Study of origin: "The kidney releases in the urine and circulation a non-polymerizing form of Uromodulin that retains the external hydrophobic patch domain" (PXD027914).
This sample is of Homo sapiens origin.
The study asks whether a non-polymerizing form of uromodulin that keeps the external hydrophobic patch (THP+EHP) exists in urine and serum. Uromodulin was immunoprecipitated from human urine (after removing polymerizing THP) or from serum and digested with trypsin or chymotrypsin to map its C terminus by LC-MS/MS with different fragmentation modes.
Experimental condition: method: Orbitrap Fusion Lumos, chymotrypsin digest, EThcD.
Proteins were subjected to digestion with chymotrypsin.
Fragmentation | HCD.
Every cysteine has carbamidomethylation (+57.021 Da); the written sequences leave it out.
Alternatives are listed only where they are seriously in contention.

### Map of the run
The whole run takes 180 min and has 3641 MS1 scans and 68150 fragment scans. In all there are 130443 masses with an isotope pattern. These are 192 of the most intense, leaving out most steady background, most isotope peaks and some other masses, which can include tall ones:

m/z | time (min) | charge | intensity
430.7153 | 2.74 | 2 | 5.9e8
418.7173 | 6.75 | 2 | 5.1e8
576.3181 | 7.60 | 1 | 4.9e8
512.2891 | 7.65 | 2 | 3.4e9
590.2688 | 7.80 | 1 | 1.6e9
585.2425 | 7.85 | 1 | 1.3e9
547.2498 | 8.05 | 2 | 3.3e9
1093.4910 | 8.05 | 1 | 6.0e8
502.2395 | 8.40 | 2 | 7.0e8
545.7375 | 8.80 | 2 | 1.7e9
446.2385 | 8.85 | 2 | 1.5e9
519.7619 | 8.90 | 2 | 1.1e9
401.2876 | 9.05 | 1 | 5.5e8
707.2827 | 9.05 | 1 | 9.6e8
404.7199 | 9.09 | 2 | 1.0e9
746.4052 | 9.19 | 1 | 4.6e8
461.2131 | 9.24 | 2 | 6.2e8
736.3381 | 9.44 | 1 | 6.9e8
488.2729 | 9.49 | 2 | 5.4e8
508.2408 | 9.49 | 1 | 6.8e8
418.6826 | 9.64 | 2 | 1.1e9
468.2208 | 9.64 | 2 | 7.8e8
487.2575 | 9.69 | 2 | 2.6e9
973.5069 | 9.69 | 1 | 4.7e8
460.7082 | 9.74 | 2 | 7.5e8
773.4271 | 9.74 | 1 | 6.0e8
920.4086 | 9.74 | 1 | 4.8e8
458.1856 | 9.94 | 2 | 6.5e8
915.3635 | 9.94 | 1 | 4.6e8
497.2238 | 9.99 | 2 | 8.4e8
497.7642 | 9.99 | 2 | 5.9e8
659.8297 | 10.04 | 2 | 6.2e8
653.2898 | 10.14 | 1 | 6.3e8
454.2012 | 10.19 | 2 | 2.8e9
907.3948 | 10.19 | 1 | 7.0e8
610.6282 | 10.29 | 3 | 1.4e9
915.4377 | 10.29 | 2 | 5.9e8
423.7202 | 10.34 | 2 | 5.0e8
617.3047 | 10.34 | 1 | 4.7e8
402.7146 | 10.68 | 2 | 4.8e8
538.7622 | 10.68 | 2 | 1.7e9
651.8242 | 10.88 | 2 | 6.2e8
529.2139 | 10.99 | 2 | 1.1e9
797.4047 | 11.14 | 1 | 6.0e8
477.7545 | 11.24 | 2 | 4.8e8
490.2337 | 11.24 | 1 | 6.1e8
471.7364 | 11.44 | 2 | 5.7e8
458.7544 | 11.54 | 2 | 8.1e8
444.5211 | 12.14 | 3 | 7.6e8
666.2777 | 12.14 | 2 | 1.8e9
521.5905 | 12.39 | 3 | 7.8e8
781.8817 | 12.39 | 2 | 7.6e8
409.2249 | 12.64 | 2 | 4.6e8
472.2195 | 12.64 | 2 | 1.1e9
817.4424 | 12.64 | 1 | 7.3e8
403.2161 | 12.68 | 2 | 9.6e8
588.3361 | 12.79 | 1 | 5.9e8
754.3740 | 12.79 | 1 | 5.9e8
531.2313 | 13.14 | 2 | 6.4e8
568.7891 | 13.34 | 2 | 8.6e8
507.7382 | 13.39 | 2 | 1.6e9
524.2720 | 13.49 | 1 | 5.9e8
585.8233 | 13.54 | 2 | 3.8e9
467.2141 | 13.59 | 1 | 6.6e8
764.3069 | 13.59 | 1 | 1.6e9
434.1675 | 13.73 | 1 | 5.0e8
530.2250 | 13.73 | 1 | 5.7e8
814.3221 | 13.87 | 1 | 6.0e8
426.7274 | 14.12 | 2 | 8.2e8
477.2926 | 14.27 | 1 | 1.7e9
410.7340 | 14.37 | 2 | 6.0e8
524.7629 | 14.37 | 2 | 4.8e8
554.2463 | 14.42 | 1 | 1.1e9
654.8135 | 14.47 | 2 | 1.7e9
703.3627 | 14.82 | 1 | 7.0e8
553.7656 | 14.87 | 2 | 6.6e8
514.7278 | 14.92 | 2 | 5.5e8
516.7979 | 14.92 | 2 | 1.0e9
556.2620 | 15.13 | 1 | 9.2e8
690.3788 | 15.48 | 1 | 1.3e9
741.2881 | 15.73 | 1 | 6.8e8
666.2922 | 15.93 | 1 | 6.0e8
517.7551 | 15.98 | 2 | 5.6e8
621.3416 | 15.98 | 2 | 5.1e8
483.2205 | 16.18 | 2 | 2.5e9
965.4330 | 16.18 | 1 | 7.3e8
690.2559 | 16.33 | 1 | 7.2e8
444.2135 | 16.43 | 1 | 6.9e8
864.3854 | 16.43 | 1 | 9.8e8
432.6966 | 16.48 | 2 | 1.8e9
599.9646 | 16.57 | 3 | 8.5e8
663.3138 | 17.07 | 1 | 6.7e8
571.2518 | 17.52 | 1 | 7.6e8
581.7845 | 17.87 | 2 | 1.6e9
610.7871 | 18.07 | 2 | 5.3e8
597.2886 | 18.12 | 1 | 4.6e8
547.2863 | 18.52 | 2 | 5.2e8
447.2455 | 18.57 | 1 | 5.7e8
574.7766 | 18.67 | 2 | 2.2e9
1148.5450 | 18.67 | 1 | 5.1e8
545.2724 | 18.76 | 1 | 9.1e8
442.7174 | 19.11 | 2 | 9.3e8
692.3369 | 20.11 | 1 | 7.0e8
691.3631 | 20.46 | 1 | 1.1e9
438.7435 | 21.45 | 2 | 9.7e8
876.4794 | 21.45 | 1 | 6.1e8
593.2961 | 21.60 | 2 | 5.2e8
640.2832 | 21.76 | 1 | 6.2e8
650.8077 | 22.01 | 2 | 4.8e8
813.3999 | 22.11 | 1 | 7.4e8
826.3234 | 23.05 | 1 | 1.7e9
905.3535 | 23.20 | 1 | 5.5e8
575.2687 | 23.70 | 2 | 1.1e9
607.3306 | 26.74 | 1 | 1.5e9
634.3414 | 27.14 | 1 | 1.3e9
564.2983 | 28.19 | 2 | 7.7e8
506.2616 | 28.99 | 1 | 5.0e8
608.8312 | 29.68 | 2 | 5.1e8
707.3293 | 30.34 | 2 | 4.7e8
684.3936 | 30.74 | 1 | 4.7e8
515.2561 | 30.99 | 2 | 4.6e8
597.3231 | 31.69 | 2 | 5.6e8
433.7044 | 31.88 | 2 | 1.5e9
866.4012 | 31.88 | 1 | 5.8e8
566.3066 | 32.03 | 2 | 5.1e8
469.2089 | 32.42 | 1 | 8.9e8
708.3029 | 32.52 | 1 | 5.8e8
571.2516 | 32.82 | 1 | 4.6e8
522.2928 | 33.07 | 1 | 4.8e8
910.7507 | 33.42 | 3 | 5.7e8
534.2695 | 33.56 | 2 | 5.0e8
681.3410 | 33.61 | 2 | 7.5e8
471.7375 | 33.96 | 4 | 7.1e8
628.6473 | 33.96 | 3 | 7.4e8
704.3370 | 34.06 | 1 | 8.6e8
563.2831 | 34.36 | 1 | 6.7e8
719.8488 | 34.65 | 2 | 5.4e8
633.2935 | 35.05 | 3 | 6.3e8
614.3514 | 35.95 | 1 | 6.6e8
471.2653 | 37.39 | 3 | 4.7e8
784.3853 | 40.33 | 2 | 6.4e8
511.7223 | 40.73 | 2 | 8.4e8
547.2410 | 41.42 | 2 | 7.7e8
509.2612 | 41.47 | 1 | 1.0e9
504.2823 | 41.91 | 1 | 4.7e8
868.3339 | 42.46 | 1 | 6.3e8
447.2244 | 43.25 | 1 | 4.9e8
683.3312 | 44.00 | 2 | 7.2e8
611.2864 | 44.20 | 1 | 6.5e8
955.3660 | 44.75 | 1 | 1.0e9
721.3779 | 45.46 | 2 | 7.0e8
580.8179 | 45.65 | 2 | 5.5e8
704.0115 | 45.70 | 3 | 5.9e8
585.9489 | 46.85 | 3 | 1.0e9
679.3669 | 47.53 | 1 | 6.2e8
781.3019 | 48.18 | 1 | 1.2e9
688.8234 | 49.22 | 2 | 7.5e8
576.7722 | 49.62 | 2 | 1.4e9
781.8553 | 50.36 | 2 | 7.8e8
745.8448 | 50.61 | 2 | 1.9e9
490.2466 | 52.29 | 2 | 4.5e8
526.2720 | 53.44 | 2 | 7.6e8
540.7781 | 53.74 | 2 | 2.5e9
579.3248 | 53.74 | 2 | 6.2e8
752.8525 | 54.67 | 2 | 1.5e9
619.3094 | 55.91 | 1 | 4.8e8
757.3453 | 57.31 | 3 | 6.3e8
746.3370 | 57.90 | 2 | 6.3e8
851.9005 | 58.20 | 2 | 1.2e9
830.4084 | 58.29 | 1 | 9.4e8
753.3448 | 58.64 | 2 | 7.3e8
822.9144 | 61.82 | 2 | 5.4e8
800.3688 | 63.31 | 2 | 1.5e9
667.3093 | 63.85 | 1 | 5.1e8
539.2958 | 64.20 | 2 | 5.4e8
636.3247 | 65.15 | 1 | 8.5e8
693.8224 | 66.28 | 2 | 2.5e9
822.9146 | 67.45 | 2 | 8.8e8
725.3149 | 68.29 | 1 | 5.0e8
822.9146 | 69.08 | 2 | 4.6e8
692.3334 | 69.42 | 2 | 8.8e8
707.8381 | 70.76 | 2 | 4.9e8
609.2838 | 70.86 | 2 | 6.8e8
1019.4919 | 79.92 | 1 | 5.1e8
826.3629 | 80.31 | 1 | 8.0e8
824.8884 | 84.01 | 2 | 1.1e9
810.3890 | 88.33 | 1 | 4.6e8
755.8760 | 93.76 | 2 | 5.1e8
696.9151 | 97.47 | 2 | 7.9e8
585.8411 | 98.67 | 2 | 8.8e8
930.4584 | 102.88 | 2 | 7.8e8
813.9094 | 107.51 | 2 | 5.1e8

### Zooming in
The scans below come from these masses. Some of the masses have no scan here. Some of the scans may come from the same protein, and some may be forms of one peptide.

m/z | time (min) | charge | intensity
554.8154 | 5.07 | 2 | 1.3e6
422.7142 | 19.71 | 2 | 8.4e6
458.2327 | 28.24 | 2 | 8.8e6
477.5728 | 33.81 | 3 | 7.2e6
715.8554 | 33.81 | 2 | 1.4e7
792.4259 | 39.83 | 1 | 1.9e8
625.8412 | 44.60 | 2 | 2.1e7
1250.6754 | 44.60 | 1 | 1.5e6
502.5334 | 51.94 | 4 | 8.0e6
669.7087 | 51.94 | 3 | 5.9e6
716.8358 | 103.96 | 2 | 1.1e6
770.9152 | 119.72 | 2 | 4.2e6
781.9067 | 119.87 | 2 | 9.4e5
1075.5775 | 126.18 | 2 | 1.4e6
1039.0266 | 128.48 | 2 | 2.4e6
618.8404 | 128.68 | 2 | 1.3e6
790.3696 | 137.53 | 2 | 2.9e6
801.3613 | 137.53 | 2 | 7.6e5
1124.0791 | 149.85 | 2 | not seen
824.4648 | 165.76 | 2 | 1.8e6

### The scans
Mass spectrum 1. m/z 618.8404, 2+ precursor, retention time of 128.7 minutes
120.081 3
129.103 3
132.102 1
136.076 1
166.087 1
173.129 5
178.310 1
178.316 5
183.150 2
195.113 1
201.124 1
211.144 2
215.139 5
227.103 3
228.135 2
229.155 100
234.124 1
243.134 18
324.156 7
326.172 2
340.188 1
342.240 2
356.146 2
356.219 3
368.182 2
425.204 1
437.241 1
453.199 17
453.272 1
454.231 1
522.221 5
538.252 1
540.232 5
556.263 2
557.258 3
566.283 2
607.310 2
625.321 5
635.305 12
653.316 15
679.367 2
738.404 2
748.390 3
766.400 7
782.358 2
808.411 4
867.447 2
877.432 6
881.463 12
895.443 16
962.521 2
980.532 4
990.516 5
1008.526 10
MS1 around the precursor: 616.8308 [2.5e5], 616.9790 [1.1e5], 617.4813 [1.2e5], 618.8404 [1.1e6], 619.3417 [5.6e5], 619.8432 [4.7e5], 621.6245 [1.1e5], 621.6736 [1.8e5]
First choice: LELPPEESLPL
Match confidence: 99%
Source protein: Putative hydrolase DDAH2 (DDAH2, O95865)
Assigned peaks: 132.102 y1; 173.129 SL-28 internal; 195.113 PP internal; 201.124 SL internal; 211.144 y2-18; 215.139 a2; 227.103 PE internal; 229.155 y2; 243.134 b2; 324.156 PPE internal; 340.188 ELP internal; 342.240 y3; 356.146 PEE internal; 356.219 b3; 437.241 ELPP internal; 453.199 PPEE internal; 453.272 b4; 540.232 PPEES internal; 556.263 PEESL internal; 653.316 PPEESL internal; 679.367 b6; 766.400 y7-18; 808.411 b7; 867.447 a8; 877.432 b8-18; 881.463 y8; 895.443 b8; 980.532 a9; 990.516 b9-18; 1008.526 b9

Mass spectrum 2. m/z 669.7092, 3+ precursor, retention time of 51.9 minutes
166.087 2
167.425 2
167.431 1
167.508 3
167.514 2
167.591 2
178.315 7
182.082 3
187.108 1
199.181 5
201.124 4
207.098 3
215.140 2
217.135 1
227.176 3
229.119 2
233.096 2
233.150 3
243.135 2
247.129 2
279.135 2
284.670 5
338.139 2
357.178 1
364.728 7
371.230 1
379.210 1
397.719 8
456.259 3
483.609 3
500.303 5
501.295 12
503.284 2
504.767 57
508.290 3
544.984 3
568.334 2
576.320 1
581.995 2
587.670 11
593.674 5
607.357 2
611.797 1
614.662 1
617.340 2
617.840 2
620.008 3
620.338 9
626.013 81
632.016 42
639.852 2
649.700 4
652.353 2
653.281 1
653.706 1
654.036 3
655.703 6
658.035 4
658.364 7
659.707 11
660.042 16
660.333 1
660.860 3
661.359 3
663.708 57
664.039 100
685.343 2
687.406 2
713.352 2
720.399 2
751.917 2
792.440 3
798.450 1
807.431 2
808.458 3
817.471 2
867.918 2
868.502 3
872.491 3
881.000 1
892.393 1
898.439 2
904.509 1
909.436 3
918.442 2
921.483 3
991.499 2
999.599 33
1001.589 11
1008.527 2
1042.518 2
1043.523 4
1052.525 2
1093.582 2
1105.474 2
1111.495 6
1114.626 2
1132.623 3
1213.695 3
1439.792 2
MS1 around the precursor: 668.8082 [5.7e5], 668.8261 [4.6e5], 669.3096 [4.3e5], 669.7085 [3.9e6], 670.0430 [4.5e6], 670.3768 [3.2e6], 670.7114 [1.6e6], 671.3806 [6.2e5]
First choice: SPARRPEVDGVRKALQDL
Match confidence: 90%
Source protein: Putative hydrolase DDAH2 (DDAH2, O95865)
Assigned peaks: 229.119 y2-18; 247.129 y2; 284.670 b5^2; 357.178 y3-18; 397.719 b7^2; 500.303 y9^2; 504.767 b9^2; 568.334 b5; 607.357 y11^2; 652.353 b12-17^2; 660.860 b12^2; 661.359 b12^2+i; 663.708 prec-18^3; 664.039 prec-17^3; 687.406 y6; 720.399 y13^2; 751.917 b14-17^2; 798.450 y14^2; 808.458 b15-17^2; 872.491 b16-17^2; 881.000 b16^2; 991.499 b9-17; 999.599 y9; 1008.527 b9; 1114.626 y10; 1213.695 y11; 1439.792 y13

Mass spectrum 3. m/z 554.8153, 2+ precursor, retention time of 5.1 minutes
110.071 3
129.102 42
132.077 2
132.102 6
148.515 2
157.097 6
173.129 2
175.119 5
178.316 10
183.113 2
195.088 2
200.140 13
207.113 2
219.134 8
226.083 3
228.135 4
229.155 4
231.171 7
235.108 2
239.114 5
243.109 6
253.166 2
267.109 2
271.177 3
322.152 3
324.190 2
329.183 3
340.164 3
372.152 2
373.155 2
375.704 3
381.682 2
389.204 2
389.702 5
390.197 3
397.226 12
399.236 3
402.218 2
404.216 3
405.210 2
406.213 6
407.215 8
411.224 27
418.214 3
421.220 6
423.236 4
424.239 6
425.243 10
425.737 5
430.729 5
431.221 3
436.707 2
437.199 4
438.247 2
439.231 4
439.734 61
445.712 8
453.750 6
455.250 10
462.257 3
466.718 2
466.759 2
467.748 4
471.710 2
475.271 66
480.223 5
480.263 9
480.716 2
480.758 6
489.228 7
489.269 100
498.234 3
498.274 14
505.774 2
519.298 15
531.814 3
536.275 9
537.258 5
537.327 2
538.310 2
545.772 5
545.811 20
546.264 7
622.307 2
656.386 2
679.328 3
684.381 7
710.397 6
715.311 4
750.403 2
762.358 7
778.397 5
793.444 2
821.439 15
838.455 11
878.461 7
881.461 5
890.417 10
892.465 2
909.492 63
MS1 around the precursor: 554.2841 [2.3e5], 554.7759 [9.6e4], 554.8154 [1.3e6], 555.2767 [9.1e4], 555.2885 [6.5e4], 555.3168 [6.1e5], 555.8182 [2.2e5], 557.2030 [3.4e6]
First choice: AKAQREHGVL
Match confidence: 99%
Source protein: Putative hydrolase DDAH2 (DDAH2, O95865)
Assigned peaks: 110.071 Imm-H; 129.102 GV-28 internal; 132.102 y1; 157.097 GV internal; 183.113 b2-17; 195.088 HG internal; 200.140 b2; 231.171 y2; 239.114 EH-28 internal; 253.166 b3-18; 267.109 EH internal; 271.177 b3; 399.236 b4; 402.218 b7-18^2; 411.224 b7^2; 430.729 b8-18^2; 431.221 b8-17^2; 439.734 b8^2; 455.250 y8^2; 480.263 b9-18^2; 480.758 b9-17^2; 489.269 b9^2; 519.298 y9^2; 537.327 b5-18; 538.310 b5-17; 545.811 prec-18^2; 656.386 a6; 684.381 b6; 710.397 y6; 793.444 a7; 821.439 b7; 838.455 y7; 878.461 b8; 892.465 y8-17; 909.492 y8

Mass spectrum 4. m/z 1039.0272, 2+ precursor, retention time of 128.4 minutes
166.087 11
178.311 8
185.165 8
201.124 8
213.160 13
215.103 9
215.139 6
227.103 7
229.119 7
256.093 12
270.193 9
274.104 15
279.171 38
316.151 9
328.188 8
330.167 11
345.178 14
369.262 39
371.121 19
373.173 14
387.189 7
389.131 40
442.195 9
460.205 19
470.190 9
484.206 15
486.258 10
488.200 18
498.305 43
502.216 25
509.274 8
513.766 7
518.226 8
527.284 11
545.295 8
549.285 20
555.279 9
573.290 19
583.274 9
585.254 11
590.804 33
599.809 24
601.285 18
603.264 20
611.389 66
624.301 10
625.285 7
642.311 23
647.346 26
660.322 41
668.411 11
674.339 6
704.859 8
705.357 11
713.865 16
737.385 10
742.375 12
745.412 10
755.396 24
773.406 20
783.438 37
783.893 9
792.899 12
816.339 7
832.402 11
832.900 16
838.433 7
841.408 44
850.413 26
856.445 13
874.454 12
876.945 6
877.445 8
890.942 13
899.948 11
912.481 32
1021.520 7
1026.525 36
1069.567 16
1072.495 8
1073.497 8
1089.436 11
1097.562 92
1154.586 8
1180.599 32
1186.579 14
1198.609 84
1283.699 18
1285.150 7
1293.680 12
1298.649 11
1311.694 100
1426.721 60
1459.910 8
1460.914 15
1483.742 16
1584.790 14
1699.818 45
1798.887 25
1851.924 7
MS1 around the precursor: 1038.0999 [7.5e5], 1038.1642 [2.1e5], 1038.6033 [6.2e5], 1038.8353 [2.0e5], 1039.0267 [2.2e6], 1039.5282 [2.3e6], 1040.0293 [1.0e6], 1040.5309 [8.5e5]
First choice: RIVEIGDENATLDGTDVLF
Match confidence: 99%
Source protein: Putative hydrolase DDAH2 (DDAH2, O95865)
Assigned peaks: 166.087 y1; 185.165 IV-28 internal; 201.124 VE-28 internal; 213.160 IV internal; 215.103 DV internal; 215.139 TL internal; 229.119 VE internal; 256.093 DGT-18 internal; 270.193 b2; 274.104 DGT internal; 279.171 y2; 316.151 TDV internal; 328.188 DVL internal; 330.167 TLD internal; 369.262 b3; 373.173 GTDV internal; 387.189 TLDG internal; 389.131 DGTD internal; 498.305 b4; 513.766 b9^2; 549.285 b10^2; 590.804 b11-18^2; 599.809 b11^2; 611.389 b5; 647.346 b12-18^2; 668.411 b6; 704.859 b13-18^2; 705.357 b13-17^2; 713.865 b13^2; 742.375 b14^2; 783.438 b7; 783.893 b15-18^2; 792.899 b15^2; 841.408 b16-18^2; 850.413 b16^2; 890.942 b17-18^2; 899.948 b17^2; 912.481 b8; 1026.525 b9; 1069.567 a10; 1097.562 b10; 1180.599 b11-18; 1198.609 b11; 1283.699 a12; 1293.680 b12-18; 1311.694 b12; 1426.721 b13; 1483.742 b14; 1584.790 b15; 1699.818 b16; 1798.887 b17

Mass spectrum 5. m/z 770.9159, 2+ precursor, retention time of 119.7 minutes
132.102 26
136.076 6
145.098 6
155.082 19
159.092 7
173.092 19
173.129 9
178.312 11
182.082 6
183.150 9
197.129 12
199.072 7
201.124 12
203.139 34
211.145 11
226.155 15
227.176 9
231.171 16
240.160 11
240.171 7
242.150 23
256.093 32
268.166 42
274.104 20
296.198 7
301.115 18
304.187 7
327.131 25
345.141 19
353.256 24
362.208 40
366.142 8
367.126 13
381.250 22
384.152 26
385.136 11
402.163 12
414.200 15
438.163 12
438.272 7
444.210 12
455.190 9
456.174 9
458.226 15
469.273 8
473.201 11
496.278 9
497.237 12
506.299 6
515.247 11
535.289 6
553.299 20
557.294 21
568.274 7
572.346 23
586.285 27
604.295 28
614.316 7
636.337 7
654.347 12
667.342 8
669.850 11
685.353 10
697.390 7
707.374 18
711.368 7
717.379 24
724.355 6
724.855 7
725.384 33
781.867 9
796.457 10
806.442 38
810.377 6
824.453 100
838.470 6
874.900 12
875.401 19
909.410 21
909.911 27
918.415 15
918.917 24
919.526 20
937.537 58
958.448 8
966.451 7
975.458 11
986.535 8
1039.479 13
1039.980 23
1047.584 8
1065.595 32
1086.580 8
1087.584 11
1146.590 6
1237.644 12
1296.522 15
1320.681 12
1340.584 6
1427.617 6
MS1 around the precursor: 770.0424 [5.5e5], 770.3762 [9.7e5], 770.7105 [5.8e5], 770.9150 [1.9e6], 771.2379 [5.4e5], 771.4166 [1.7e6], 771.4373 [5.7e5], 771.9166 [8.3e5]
First choice: GPLLGDTAVIQGDTAL
Match confidence: 99%
Source protein: Putative hydrolase DDAH2 (DDAH2, O95865)
Assigned peaks: 132.102 y1; 145.098 TA-28 internal; 155.082 b2; 173.092 TA internal; 183.150 PL-28 internal; 203.139 y2; 211.145 PL internal; 227.176 LL internal; 240.171 a3; 242.150 IQ internal; 256.093 GDT-18 internal; 268.166 b3; 274.104 GDT internal; 301.115 QGD internal; 304.187 y3; 345.141 GDTA internal; 353.256 a4; 381.250 b4; 402.163 QGDT internal; 414.200 IQGD internal; 438.272 b5; 458.226 y5-18; 496.278 PLLGD internal; 535.289 b6-18; 553.299 b6; 586.285 y6-18; 604.295 y6; 636.337 b7-18; 654.347 b7; 697.390 a8; 707.374 b8-18; 717.379 y7; 725.384 b8; 796.457 a9; 806.442 b9-18; 824.453 b9; 919.526 b10-18; 937.537 b10; 1047.584 b11-18; 1065.595 b11; 1237.644 b13; 1320.681 b14-18

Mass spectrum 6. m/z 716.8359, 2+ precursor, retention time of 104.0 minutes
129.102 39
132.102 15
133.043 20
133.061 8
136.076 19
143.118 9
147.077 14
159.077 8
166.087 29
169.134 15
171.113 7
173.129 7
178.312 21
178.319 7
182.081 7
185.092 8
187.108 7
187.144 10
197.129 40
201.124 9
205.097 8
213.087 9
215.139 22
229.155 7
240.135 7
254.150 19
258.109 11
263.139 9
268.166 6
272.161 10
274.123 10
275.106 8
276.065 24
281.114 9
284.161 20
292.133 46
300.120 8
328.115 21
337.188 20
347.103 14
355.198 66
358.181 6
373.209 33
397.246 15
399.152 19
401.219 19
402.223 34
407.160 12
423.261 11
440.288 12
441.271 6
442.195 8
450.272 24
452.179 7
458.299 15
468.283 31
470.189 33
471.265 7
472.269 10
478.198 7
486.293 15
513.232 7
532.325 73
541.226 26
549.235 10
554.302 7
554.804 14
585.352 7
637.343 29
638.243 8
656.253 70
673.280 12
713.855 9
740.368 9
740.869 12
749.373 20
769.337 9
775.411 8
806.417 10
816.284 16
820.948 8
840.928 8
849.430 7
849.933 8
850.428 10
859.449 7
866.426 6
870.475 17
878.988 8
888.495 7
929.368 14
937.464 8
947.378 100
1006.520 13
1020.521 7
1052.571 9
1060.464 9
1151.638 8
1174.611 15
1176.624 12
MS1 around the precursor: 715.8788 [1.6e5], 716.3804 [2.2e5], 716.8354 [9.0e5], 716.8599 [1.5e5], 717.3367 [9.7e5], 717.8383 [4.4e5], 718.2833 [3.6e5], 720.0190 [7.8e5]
First choice: ASLTLPDDAAADCL
Match confidence: 99%
Source protein: Putative hydrolase DDAH2 (DDAH2, O95865)
Assigned peaks: 132.102 y1; 133.043 Imm-C(cam); 159.077 b2; 254.150 b3-18; 258.109 DAA internal; 272.161 b3; 274.123 y2-18; 292.133 y2; 328.115 PDD internal; 347.103 ADC internal; 355.198 b4-18; 373.209 b4; 399.152 PDDA internal; 407.160 y3; 458.299 a5; 468.283 b5-18; 470.189 PDDAA internal; 478.198 y4; 486.293 b5; 541.226 PDDAAA internal; 549.235 y5; 866.426 b9-18; 929.368 y9-18; 937.464 b10-18; 947.378 y9; 1060.464 y10

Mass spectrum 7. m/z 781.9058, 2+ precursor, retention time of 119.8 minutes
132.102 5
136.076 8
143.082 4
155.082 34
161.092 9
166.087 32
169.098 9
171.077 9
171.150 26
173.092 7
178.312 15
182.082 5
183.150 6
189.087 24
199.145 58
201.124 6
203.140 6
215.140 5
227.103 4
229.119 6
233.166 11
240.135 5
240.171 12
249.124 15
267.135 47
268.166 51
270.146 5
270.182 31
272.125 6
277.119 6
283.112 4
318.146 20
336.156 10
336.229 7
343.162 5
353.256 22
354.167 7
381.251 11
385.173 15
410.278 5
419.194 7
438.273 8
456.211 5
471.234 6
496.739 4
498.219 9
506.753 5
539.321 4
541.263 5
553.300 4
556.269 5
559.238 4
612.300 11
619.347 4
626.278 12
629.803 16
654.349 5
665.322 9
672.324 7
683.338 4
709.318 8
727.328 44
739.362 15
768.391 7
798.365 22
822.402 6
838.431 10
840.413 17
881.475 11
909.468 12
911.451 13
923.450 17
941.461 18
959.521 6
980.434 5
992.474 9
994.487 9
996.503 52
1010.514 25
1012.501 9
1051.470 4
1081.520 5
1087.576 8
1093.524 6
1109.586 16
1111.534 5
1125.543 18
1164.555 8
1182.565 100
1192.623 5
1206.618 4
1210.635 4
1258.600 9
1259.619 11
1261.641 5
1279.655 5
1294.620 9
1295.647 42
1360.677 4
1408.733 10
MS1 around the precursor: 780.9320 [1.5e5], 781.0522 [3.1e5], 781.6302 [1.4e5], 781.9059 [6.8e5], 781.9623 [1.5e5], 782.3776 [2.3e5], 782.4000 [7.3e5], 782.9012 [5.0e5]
Compared with scan 5, this peptide measures about 21.98 Da heavier. Shared peaks include scan 5's b2, b3, b4, b5, b6, b7, y1 and y2. Shifted by that mass: that scan's b13 to 1259.619, y6 to 626.278, y7 to 739.362.
First choice: GPLLGDTAVIQGDTAL with a sodium ion in place of a proton (+21.982 Da) (unlocalised)
Match confidence: 90%
Source protein: Putative hydrolase DDAH2 (DDAH2, O95865)
Assigned peaks: 132.102 y1; 155.082 b2; 203.140 y2; 240.171 a3; 268.166 b3; 353.256 a4; 381.251 b4; 410.278 a5; 438.273 b5; 498.219 y5; 553.300 b6; 626.278 y6; 654.349 b7; 739.362 y7; 838.431 y8; 909.468 y9; 1010.514 y10; 1125.543 y11; 1164.555 y12-18; 1182.565 y12; 1259.619 b13; 1295.647 y13; 1360.677 b14; 1408.733 y14
Probable co-eluting peptide: VVAPATDGGLNLTSTF (2+, m/z 781.91): 166.087 y1; 199.145 b2; 267.135 y2; 270.182 b3; 354.167 y3; 539.321 b6; 768.391 b9; 881.475 b10

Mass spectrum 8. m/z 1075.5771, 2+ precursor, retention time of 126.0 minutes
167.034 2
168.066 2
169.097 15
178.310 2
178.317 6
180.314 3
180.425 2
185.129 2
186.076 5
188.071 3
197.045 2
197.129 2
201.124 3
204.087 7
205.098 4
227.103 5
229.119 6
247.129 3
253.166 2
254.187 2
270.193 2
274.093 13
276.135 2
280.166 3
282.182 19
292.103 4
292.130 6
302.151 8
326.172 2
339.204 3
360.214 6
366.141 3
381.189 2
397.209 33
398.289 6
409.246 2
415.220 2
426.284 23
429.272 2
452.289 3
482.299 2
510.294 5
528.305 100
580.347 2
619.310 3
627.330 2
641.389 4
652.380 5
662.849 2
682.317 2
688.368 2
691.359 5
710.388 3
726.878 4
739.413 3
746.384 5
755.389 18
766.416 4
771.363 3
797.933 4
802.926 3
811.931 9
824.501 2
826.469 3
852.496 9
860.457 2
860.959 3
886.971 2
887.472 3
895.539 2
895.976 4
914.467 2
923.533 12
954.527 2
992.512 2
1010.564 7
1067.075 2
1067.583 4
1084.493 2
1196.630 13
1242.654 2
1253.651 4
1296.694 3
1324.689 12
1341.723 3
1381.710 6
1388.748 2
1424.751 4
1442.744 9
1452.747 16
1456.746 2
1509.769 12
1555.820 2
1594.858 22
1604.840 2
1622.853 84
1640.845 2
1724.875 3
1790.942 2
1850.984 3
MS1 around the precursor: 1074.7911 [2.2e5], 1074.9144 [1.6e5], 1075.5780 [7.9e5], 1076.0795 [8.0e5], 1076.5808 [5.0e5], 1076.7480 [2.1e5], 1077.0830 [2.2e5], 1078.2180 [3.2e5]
First choice: IRGVPESLASGEGAGAGLPALDL
Match confidence: 99%
Source protein: Putative hydrolase DDAH2 (DDAH2, O95865)
Assigned peaks: 169.097 PA internal; 185.129 LA internal; 197.129 VP internal; 201.124 SL internal; 227.103 PE internal; 229.119 y2-18; 247.129 y2; 253.166 b2-17; 270.193 b2; 282.182 LPA internal; 326.172 VPE internal; 339.204 AGLP internal; 360.214 y3; 397.209 PALD internal; 398.289 a4; 426.284 b4; 510.294 y5-18; 528.305 y5; 627.330 b13^2; 641.389 y6; 652.380 b6; 662.849 b14^2; 691.359 b15^2; 726.878 b16^2; 739.413 b7; 746.384 b17-18^2; 755.389 b17^2; 802.926 b18-18^2; 811.931 b18^2; 824.501 a8; 826.469 y9; 852.496 b8; 860.457 b19^2; 860.959 b19^2+i; 886.971 b20-18^2; 887.472 b20-18^2+i; 895.539 a9; 895.976 b20^2; 923.533 b9; 954.527 y11; 1010.564 b10; 1067.075 prec-17^2; 1067.583 b11; 1196.630 b12; 1253.651 b13; 1296.694 a14; 1324.689 b14; 1381.710 b15; 1424.751 a16; 1452.747 b16; 1509.769 b17; 1594.858 a18; 1604.840 b18-18; 1622.853 b18; 1724.875 y19; 1790.942 b20

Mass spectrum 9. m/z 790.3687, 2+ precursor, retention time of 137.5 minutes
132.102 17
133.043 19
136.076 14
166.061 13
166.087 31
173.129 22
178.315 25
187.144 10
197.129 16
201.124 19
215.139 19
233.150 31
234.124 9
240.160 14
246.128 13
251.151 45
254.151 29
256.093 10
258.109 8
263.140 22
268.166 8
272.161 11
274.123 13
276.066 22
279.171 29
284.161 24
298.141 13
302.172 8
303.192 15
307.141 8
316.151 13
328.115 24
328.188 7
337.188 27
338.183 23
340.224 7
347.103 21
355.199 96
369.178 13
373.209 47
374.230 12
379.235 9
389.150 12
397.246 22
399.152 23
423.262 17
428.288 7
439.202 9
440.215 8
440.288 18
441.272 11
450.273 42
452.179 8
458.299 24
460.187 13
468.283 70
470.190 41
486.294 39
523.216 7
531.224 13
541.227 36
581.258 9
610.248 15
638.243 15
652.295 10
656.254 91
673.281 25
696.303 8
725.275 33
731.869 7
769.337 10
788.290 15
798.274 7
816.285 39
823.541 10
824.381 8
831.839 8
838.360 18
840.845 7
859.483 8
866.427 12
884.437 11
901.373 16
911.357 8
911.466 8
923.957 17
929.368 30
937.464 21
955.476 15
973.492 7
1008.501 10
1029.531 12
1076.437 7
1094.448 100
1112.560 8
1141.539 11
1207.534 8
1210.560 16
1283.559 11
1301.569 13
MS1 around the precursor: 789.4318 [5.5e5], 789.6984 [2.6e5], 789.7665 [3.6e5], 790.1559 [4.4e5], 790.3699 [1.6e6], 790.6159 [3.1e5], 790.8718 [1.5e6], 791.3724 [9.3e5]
Relative to scan 6, this peptide measures about 147.07 Da heavier. Recurring here: scan 6's b3, b4 and b5. Moved by the same mass: scan 6's y1 to 279.171 (y2 here), y2 to 439.202 (y3 here), y5 to 696.303 (y6 here), y9 to 1094.448 (y10 here), y10 to 1207.534 (y11 here).
First choice: ASLTLPDDAAADCLF
Match confidence: 99%
Source protein: Putative hydrolase DDAH2 (DDAH2, O95865)
Assigned peaks: 133.043 Imm-C(cam); 166.087 y1; 254.151 b3-18; 258.109 DAA internal; 272.161 b3; 279.171 y2; 284.161 SLT-18 internal; 302.172 SLT internal; 328.115 PDD internal; 347.103 ADC internal; 355.199 b4-18; 373.209 b4; 389.150 DCL internal; 399.152 PDDA internal; 439.202 y3; 458.299 a5; 460.187 ADCL internal; 468.283 b5-18; 470.190 PDDAA internal; 486.294 b5; 541.227 PDDAAA internal; 696.303 y6; 866.427 b9-18; 884.437 b9; 937.464 b10-18; 955.476 b10; 1008.501 b11-18; 1076.437 y10-18; 1094.448 y10; 1141.539 b12; 1207.534 y11; 1283.559 b13-18; 1301.569 b13

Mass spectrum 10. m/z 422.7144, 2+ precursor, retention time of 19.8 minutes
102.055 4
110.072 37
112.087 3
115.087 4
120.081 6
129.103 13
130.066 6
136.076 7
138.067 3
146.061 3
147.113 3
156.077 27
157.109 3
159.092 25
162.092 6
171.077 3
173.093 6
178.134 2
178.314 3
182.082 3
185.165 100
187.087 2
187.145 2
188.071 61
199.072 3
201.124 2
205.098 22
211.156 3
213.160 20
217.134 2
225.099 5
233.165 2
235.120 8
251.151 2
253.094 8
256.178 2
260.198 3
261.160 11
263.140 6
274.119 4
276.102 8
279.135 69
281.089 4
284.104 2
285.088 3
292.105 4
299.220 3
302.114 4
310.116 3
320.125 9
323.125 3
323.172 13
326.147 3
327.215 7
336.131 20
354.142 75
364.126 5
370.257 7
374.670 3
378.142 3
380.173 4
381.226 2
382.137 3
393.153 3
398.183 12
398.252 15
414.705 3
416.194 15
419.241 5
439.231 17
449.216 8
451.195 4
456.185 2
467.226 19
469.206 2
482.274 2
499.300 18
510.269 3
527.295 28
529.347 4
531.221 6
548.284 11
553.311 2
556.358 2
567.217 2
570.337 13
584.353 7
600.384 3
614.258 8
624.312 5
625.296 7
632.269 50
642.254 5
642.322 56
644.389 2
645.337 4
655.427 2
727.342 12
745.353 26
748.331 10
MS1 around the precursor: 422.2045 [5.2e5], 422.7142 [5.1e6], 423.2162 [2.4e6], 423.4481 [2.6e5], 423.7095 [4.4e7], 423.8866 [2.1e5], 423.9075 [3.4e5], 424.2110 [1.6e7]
First choice: VLTDHPY
Match confidence: 99%
Source protein: Putative hydrolase DDAH2 (DDAH2, O95865)
Assigned peaks: 110.072 Imm-H; 136.076 Imm-Y; 182.082 y1; 185.165 a2; 213.160 b2; 279.135 y2; 323.172 b6-18^2; 336.131 TDH-18 internal; 354.142 TDH internal; 398.183 y3-18; 416.194 y3; 451.195 TDHP internal; 467.226 LTDH internal; 531.221 y4; 548.284 b5-18; 614.258 y5-18; 632.269 y5; 645.337 b6-18; 727.342 y6-18; 745.353 y6

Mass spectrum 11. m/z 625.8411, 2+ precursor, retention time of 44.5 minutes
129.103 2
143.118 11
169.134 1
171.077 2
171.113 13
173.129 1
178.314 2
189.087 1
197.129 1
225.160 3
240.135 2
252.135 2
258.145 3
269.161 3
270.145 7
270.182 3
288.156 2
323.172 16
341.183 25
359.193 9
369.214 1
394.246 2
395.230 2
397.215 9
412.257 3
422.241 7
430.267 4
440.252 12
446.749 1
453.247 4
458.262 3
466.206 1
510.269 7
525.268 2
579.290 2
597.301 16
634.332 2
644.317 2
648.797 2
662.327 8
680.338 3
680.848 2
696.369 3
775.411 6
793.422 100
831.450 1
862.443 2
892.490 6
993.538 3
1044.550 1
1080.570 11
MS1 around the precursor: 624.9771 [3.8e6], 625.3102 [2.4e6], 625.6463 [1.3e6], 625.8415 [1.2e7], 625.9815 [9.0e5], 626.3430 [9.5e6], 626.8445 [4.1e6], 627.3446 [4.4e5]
First choice: AVSTVPVSGPSHL
Match confidence: 99%
Source protein: Putative hydrolase DDAH2 (DDAH2, O95865)
Assigned peaks: 143.118 a2; 169.134 VP-28 internal; 171.077 ST-18 internal; 171.113 b2; 189.087 ST internal; 197.129 VP internal; 240.135 b3-18; 258.145 b3; 269.161 y2; 270.145 VST-18 internal; 288.156 VST internal; 341.183 b4-18; 359.193 b4; 397.215 y8^2; 430.267 a5; 440.252 b5-18; 446.749 y9^2; 453.247 y4; 458.262 b5; 510.269 y5; 525.268 PVSGPS internal; 579.290 y6-18; 597.301 y6; 696.369 y7; 775.411 y8-18; 793.422 y8; 892.490 y9; 993.538 y10; 1080.570 y11

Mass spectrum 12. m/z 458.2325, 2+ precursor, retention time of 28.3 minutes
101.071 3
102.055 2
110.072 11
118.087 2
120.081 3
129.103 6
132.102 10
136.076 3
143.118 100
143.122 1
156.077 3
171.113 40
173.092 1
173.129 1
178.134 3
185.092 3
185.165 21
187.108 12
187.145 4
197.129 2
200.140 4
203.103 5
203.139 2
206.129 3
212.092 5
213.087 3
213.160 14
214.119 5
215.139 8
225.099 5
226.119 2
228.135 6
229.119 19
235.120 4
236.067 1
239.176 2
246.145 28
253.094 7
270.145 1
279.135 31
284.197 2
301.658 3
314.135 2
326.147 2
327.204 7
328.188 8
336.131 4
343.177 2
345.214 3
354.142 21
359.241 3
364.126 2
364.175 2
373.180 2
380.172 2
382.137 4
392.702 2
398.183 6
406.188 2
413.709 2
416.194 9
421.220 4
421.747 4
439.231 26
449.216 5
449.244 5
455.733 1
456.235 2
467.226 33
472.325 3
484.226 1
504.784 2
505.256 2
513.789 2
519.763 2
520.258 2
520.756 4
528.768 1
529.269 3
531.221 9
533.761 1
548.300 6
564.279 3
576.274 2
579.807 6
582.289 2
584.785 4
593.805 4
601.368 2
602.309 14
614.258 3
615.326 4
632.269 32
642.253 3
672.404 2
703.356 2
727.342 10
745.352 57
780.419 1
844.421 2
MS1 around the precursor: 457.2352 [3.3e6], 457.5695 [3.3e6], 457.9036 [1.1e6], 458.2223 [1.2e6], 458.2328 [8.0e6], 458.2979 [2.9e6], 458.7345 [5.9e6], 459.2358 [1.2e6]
Relative to scan 10, this peptide measures about 71.04 Da heavier. Shared peaks include that scan's y2, y3, y4, y5 and y6. Moved by the same mass: that scan's b2 to 284.197 (b3 here).
First choice: AVLTDHPY
Match confidence: 99%
Source protein: Putative hydrolase DDAH2 (DDAH2, O95865)
Assigned peaks: 110.072 Imm-H; 136.076 Imm-Y; 143.118 a2; 171.113 b2; 185.165 VL-28 internal; 187.145 LT-28 internal; 197.129 LT-18 internal; 213.160 VL internal; 215.139 LT internal; 225.099 DH-28 internal; 235.120 HP internal; 253.094 DH internal; 279.135 y2; 284.197 b3; 336.131 TDH-18 internal; 354.142 TDH internal; 364.175 y6-18^2; 373.180 y6^2; 398.183 y3-18; 413.709 y7-18^2; 416.194 y3; 467.226 LTDH internal; 531.221 y4; 614.258 y5-18; 632.269 y5; 727.342 y6-18; 745.352 y6; 844.421 y7

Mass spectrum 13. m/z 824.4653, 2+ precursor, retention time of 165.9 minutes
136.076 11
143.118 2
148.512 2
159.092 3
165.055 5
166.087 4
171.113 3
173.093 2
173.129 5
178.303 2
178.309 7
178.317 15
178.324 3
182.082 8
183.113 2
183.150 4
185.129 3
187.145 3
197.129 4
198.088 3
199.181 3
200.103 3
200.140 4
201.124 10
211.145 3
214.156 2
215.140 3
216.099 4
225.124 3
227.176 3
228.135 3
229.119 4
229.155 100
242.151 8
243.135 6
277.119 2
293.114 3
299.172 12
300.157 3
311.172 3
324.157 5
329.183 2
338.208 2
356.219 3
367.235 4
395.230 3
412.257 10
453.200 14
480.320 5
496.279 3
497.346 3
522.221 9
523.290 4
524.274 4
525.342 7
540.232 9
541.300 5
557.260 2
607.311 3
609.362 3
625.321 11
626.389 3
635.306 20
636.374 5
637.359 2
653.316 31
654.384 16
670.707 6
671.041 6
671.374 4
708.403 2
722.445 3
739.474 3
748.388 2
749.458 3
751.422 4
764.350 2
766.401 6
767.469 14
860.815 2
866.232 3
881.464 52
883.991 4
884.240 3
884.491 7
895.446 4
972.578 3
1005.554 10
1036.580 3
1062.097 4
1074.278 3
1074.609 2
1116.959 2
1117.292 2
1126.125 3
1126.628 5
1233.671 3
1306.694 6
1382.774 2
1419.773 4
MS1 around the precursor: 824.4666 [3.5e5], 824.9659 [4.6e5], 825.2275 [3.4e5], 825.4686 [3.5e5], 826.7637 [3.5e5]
Relative to scan 1, the neutral mass is about 411.25 Da heavier. Recurring here: that scan's y2 and y8. Shifted by that mass: that scan's b2 to 654.384 (b6 here), b3 to 767.469 (b7 here), b8 to 1306.694 (b12 here), b9 to 1419.773 (b13 here).
First choice: GLQLLELPPEESLPL
Match confidence: 99%
Source protein: Putative hydrolase DDAH2 (DDAH2, O95865)
Assigned peaks: 143.118 a2; 171.113 b2; 211.145 y2-18; 229.155 y2; 299.172 b3; 324.157 PPE internal; 338.208 LLE-18 internal; 356.219 LLE internal; 395.230 b4-17; 412.257 b4; 453.200 PPEE internal; 497.346 a5; 525.342 b5; 540.232 PPEES internal; 626.389 a6; 636.374 b6-18; 637.359 b6-17; 653.316 PPEESL internal; 654.384 b6; 739.474 a7; 749.458 b7-18; 766.401 y7-18; 767.469 b7; 881.464 y8; 1306.694 b12; 1419.773 b13

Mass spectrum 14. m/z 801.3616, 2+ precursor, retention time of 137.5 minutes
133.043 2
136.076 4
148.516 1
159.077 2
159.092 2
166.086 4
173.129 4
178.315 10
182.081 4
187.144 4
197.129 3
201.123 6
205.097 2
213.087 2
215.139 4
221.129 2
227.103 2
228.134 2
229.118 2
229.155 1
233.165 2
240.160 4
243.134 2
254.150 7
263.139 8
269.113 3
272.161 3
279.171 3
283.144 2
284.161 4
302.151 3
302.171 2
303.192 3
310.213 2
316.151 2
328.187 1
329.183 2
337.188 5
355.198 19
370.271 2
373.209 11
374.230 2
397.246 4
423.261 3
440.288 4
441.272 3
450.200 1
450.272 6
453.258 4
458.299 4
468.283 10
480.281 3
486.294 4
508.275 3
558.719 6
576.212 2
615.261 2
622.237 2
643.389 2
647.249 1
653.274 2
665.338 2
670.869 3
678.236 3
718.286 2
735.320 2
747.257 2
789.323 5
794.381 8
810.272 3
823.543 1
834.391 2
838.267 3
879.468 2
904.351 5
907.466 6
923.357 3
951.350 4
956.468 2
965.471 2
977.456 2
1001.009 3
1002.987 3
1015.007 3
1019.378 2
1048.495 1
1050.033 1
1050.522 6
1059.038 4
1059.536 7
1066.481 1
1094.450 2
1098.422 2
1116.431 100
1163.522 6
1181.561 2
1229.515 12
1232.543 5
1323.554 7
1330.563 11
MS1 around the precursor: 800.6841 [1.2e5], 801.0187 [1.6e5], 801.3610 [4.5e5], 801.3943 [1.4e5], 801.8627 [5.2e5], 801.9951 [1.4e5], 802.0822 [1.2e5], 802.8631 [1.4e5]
Against scan 9, the neutral mass is about 21.99 Da heavier. Shared peaks include scan 9's b3, b4, b5, y1 and y2. Shifted by that mass: that scan's b12 to 1163.522, b13 to 1323.554, y6 to 718.286, y10 to 1116.431, y11 to 1229.515.
First choice: ASLTLPDDAAADCLF with a sodium ion in place of a proton (+21.982 Da); the site is not settled
Match confidence: 90%
Source protein: Putative hydrolase DDAH2 (DDAH2, O95865)
Assigned peaks: 133.043 Imm-C(cam); 159.077 b2; 166.086 y1; 173.129 SL-28 internal; 187.144 LT-28 internal; 197.129 LT-18 internal; 201.123 SL internal; 213.087 PD internal; 215.139 LT internal; 254.150 b3-18; 272.161 b3; 279.171 y2; 284.161 SLT-18 internal; 302.171 SLT internal; 355.198 b4-18; 373.209 b4; 458.299 a5; 468.283 b5-18; 486.294 b5; 576.212 y4; 647.249 y5; 718.286 y6; 789.323 y7; 904.351 y8; 1019.378 y9; 1098.422 y10-18; 1116.431 y10; 1163.522 b12; 1229.515 y11; 1323.554 b13; 1330.563 y12

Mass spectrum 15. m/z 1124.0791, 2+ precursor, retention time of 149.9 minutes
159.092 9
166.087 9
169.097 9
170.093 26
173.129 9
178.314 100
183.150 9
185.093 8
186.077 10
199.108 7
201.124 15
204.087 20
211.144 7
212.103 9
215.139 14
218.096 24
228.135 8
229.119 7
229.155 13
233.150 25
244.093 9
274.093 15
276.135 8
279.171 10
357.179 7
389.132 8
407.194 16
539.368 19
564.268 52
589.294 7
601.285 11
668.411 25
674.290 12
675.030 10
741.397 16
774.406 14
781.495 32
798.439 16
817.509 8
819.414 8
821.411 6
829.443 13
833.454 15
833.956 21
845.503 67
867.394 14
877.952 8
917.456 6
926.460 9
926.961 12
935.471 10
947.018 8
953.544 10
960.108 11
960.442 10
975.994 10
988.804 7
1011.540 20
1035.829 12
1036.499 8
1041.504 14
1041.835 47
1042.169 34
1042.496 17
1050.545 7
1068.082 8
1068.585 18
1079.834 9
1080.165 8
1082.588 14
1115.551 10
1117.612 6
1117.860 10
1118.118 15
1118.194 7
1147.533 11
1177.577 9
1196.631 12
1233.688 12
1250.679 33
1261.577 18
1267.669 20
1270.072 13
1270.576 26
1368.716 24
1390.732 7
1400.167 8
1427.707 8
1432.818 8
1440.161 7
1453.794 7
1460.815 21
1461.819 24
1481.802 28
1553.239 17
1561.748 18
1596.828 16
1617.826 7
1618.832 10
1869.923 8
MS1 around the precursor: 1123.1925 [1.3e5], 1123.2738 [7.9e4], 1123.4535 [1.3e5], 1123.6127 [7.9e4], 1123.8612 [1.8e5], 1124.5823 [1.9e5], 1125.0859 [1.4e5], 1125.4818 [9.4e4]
Compared with scan 4, the neutral mass is about 170.10 Da heavier. Shared peaks include that scan's y1 and y2. Moved by the same mass: scan 4's b3 to 539.368 (b5 here), b4 to 668.411 (b6 here), b5 to 781.495 (b7 here), b7 to 953.544 (b9 here), b8 to 1082.588 (b10 here).
First choice: GLRIVEIGDENATLDGTDVLF
Match confidence: 99%
Source protein: Putative hydrolase DDAH2 (DDAH2, O95865)
Assigned peaks: 166.087 y1; 279.171 y2; 389.132 DGTD internal; 539.368 b5; 668.411 b6; 741.397 b14^2; 781.495 b7; 877.952 b17^2; 926.460 b18-18^2; 926.961 b18-17^2; 935.471 b18^2; 953.544 b9; 975.994 b19-18^2; 1082.588 b10; 1196.631 b11; 1267.669 b12; 1368.716 b13; 1481.802 b14; 1561.748 y15-18; 1596.828 b15; 1869.923 b18

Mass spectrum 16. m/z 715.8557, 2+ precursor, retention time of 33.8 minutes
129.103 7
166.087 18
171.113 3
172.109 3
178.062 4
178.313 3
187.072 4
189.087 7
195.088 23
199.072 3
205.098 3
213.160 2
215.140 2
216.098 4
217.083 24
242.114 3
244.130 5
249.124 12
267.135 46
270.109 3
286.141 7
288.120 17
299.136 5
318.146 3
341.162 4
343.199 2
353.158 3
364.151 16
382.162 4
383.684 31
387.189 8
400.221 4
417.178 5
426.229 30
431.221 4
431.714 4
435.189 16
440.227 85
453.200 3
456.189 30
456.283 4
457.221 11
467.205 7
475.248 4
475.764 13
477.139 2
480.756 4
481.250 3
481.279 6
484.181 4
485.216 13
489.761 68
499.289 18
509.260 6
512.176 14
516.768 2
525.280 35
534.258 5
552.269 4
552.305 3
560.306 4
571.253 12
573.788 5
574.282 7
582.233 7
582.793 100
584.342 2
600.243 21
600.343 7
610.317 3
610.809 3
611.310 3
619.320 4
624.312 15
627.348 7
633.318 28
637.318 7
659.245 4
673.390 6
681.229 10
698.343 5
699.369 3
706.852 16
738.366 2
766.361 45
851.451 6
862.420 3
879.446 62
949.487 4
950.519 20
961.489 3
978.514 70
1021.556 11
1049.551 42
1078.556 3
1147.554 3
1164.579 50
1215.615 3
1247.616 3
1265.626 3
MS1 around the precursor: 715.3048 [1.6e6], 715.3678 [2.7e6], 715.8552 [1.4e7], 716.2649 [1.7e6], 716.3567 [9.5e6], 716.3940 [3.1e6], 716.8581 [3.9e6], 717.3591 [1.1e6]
First choice: TNHRGAEIVADTF
Match confidence: 99%
Source protein: Putative hydrolase DDAH2 (DDAH2, O95865)
Assigned peaks: 166.087 y1; 171.113 VA internal; 187.072 AD internal; 189.087 DT-28 internal; 199.072 b2-17; 213.160 IV internal; 216.098 b2; 217.083 DT internal; 249.124 y2-18; 267.135 y2; 270.109 ADT-18 internal; 286.141 VAD internal; 288.120 ADT internal; 353.158 b3; 364.151 y3-18; 382.162 y3; 383.684 b7^2; 387.189 VADT internal; 431.221 b8-18^2; 431.714 b8-17^2; 435.189 y4-18; 440.227 b8^2; 453.200 y4; 480.756 b9-18^2; 481.250 b9-17^2; 489.761 b9^2; 509.260 b4; 516.768 b10-17^2; 525.280 b10^2; 534.258 y5-18; 552.269 y5; 573.788 b11-18^2; 574.282 b11-17^2; 582.793 b11^2; 624.312 b12-18^2; 633.318 b12^2; 637.318 b6; 706.852 prec-18^2; 738.366 a7; 766.361 b7; 851.451 a8; 862.420 b8-17; 879.446 b8; 950.519 a9; 961.489 b9-17; 978.514 b9; 1021.556 a10; 1049.551 b10; 1078.556 y10; 1147.554 b11-17; 1164.579 b11; 1215.615 y11; 1247.616 b12-18; 1265.626 b12

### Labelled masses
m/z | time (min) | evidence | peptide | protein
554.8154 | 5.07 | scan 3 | AKAQREHGVL | DDAH2
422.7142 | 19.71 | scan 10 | VLTDHPY | DDAH2
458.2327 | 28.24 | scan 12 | AVLTDHPY | DDAH2
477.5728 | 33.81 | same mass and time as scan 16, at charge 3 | TNHRGAEIVADTF | DDAH2
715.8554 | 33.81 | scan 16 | TNHRGAEIVADTF | DDAH2
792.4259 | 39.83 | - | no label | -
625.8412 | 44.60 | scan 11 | AVSTVPVSGPSHL | DDAH2
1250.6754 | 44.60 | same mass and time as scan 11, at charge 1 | AVSTVPVSGPSHL | DDAH2
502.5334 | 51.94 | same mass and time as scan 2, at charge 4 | SPARRPEVDGVRKALQDL | DDAH2
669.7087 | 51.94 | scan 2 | SPARRPEVDGVRKALQDL | DDAH2
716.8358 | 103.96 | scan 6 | ASLTLPDDAAADCL | DDAH2
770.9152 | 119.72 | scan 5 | GPLLGDTAVIQGDTAL | DDAH2
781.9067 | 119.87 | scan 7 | GPLLGDTAVIQGDTAL plus a sodium ion in place of a proton (+21.982 Da), site not determined | DDAH2
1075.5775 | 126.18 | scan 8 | IRGVPESLASGEGAGAGLPALDL | DDAH2
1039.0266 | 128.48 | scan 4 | RIVEIGDENATLDGTDVLF | DDAH2
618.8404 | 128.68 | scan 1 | LELPPEESLPL | DDAH2
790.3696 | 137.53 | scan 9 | ASLTLPDDAAADCLF | DDAH2
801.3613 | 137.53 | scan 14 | ASLTLPDDAAADCLF and a sodium ion in place of a proton (+21.982 Da), position not fixed by the fragments | DDAH2
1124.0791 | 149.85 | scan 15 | GLRIVEIGDENATLDGTDVLF | DDAH2
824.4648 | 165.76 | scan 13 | GLQLLELPPEESLPL | DDAH2

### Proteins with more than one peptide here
- Scans 1, 2, 3, 4, 5, 6, 7, 8, 9, 10, 11, 12, 13, 14, 15 and 16: 14 peptides of Putative hydrolase DDAH2 (DDAH2, O95865). These scans cover residues 16-48, 57-87, 93-131, 144-156, 160-172 and 200-222 of its 285 residues.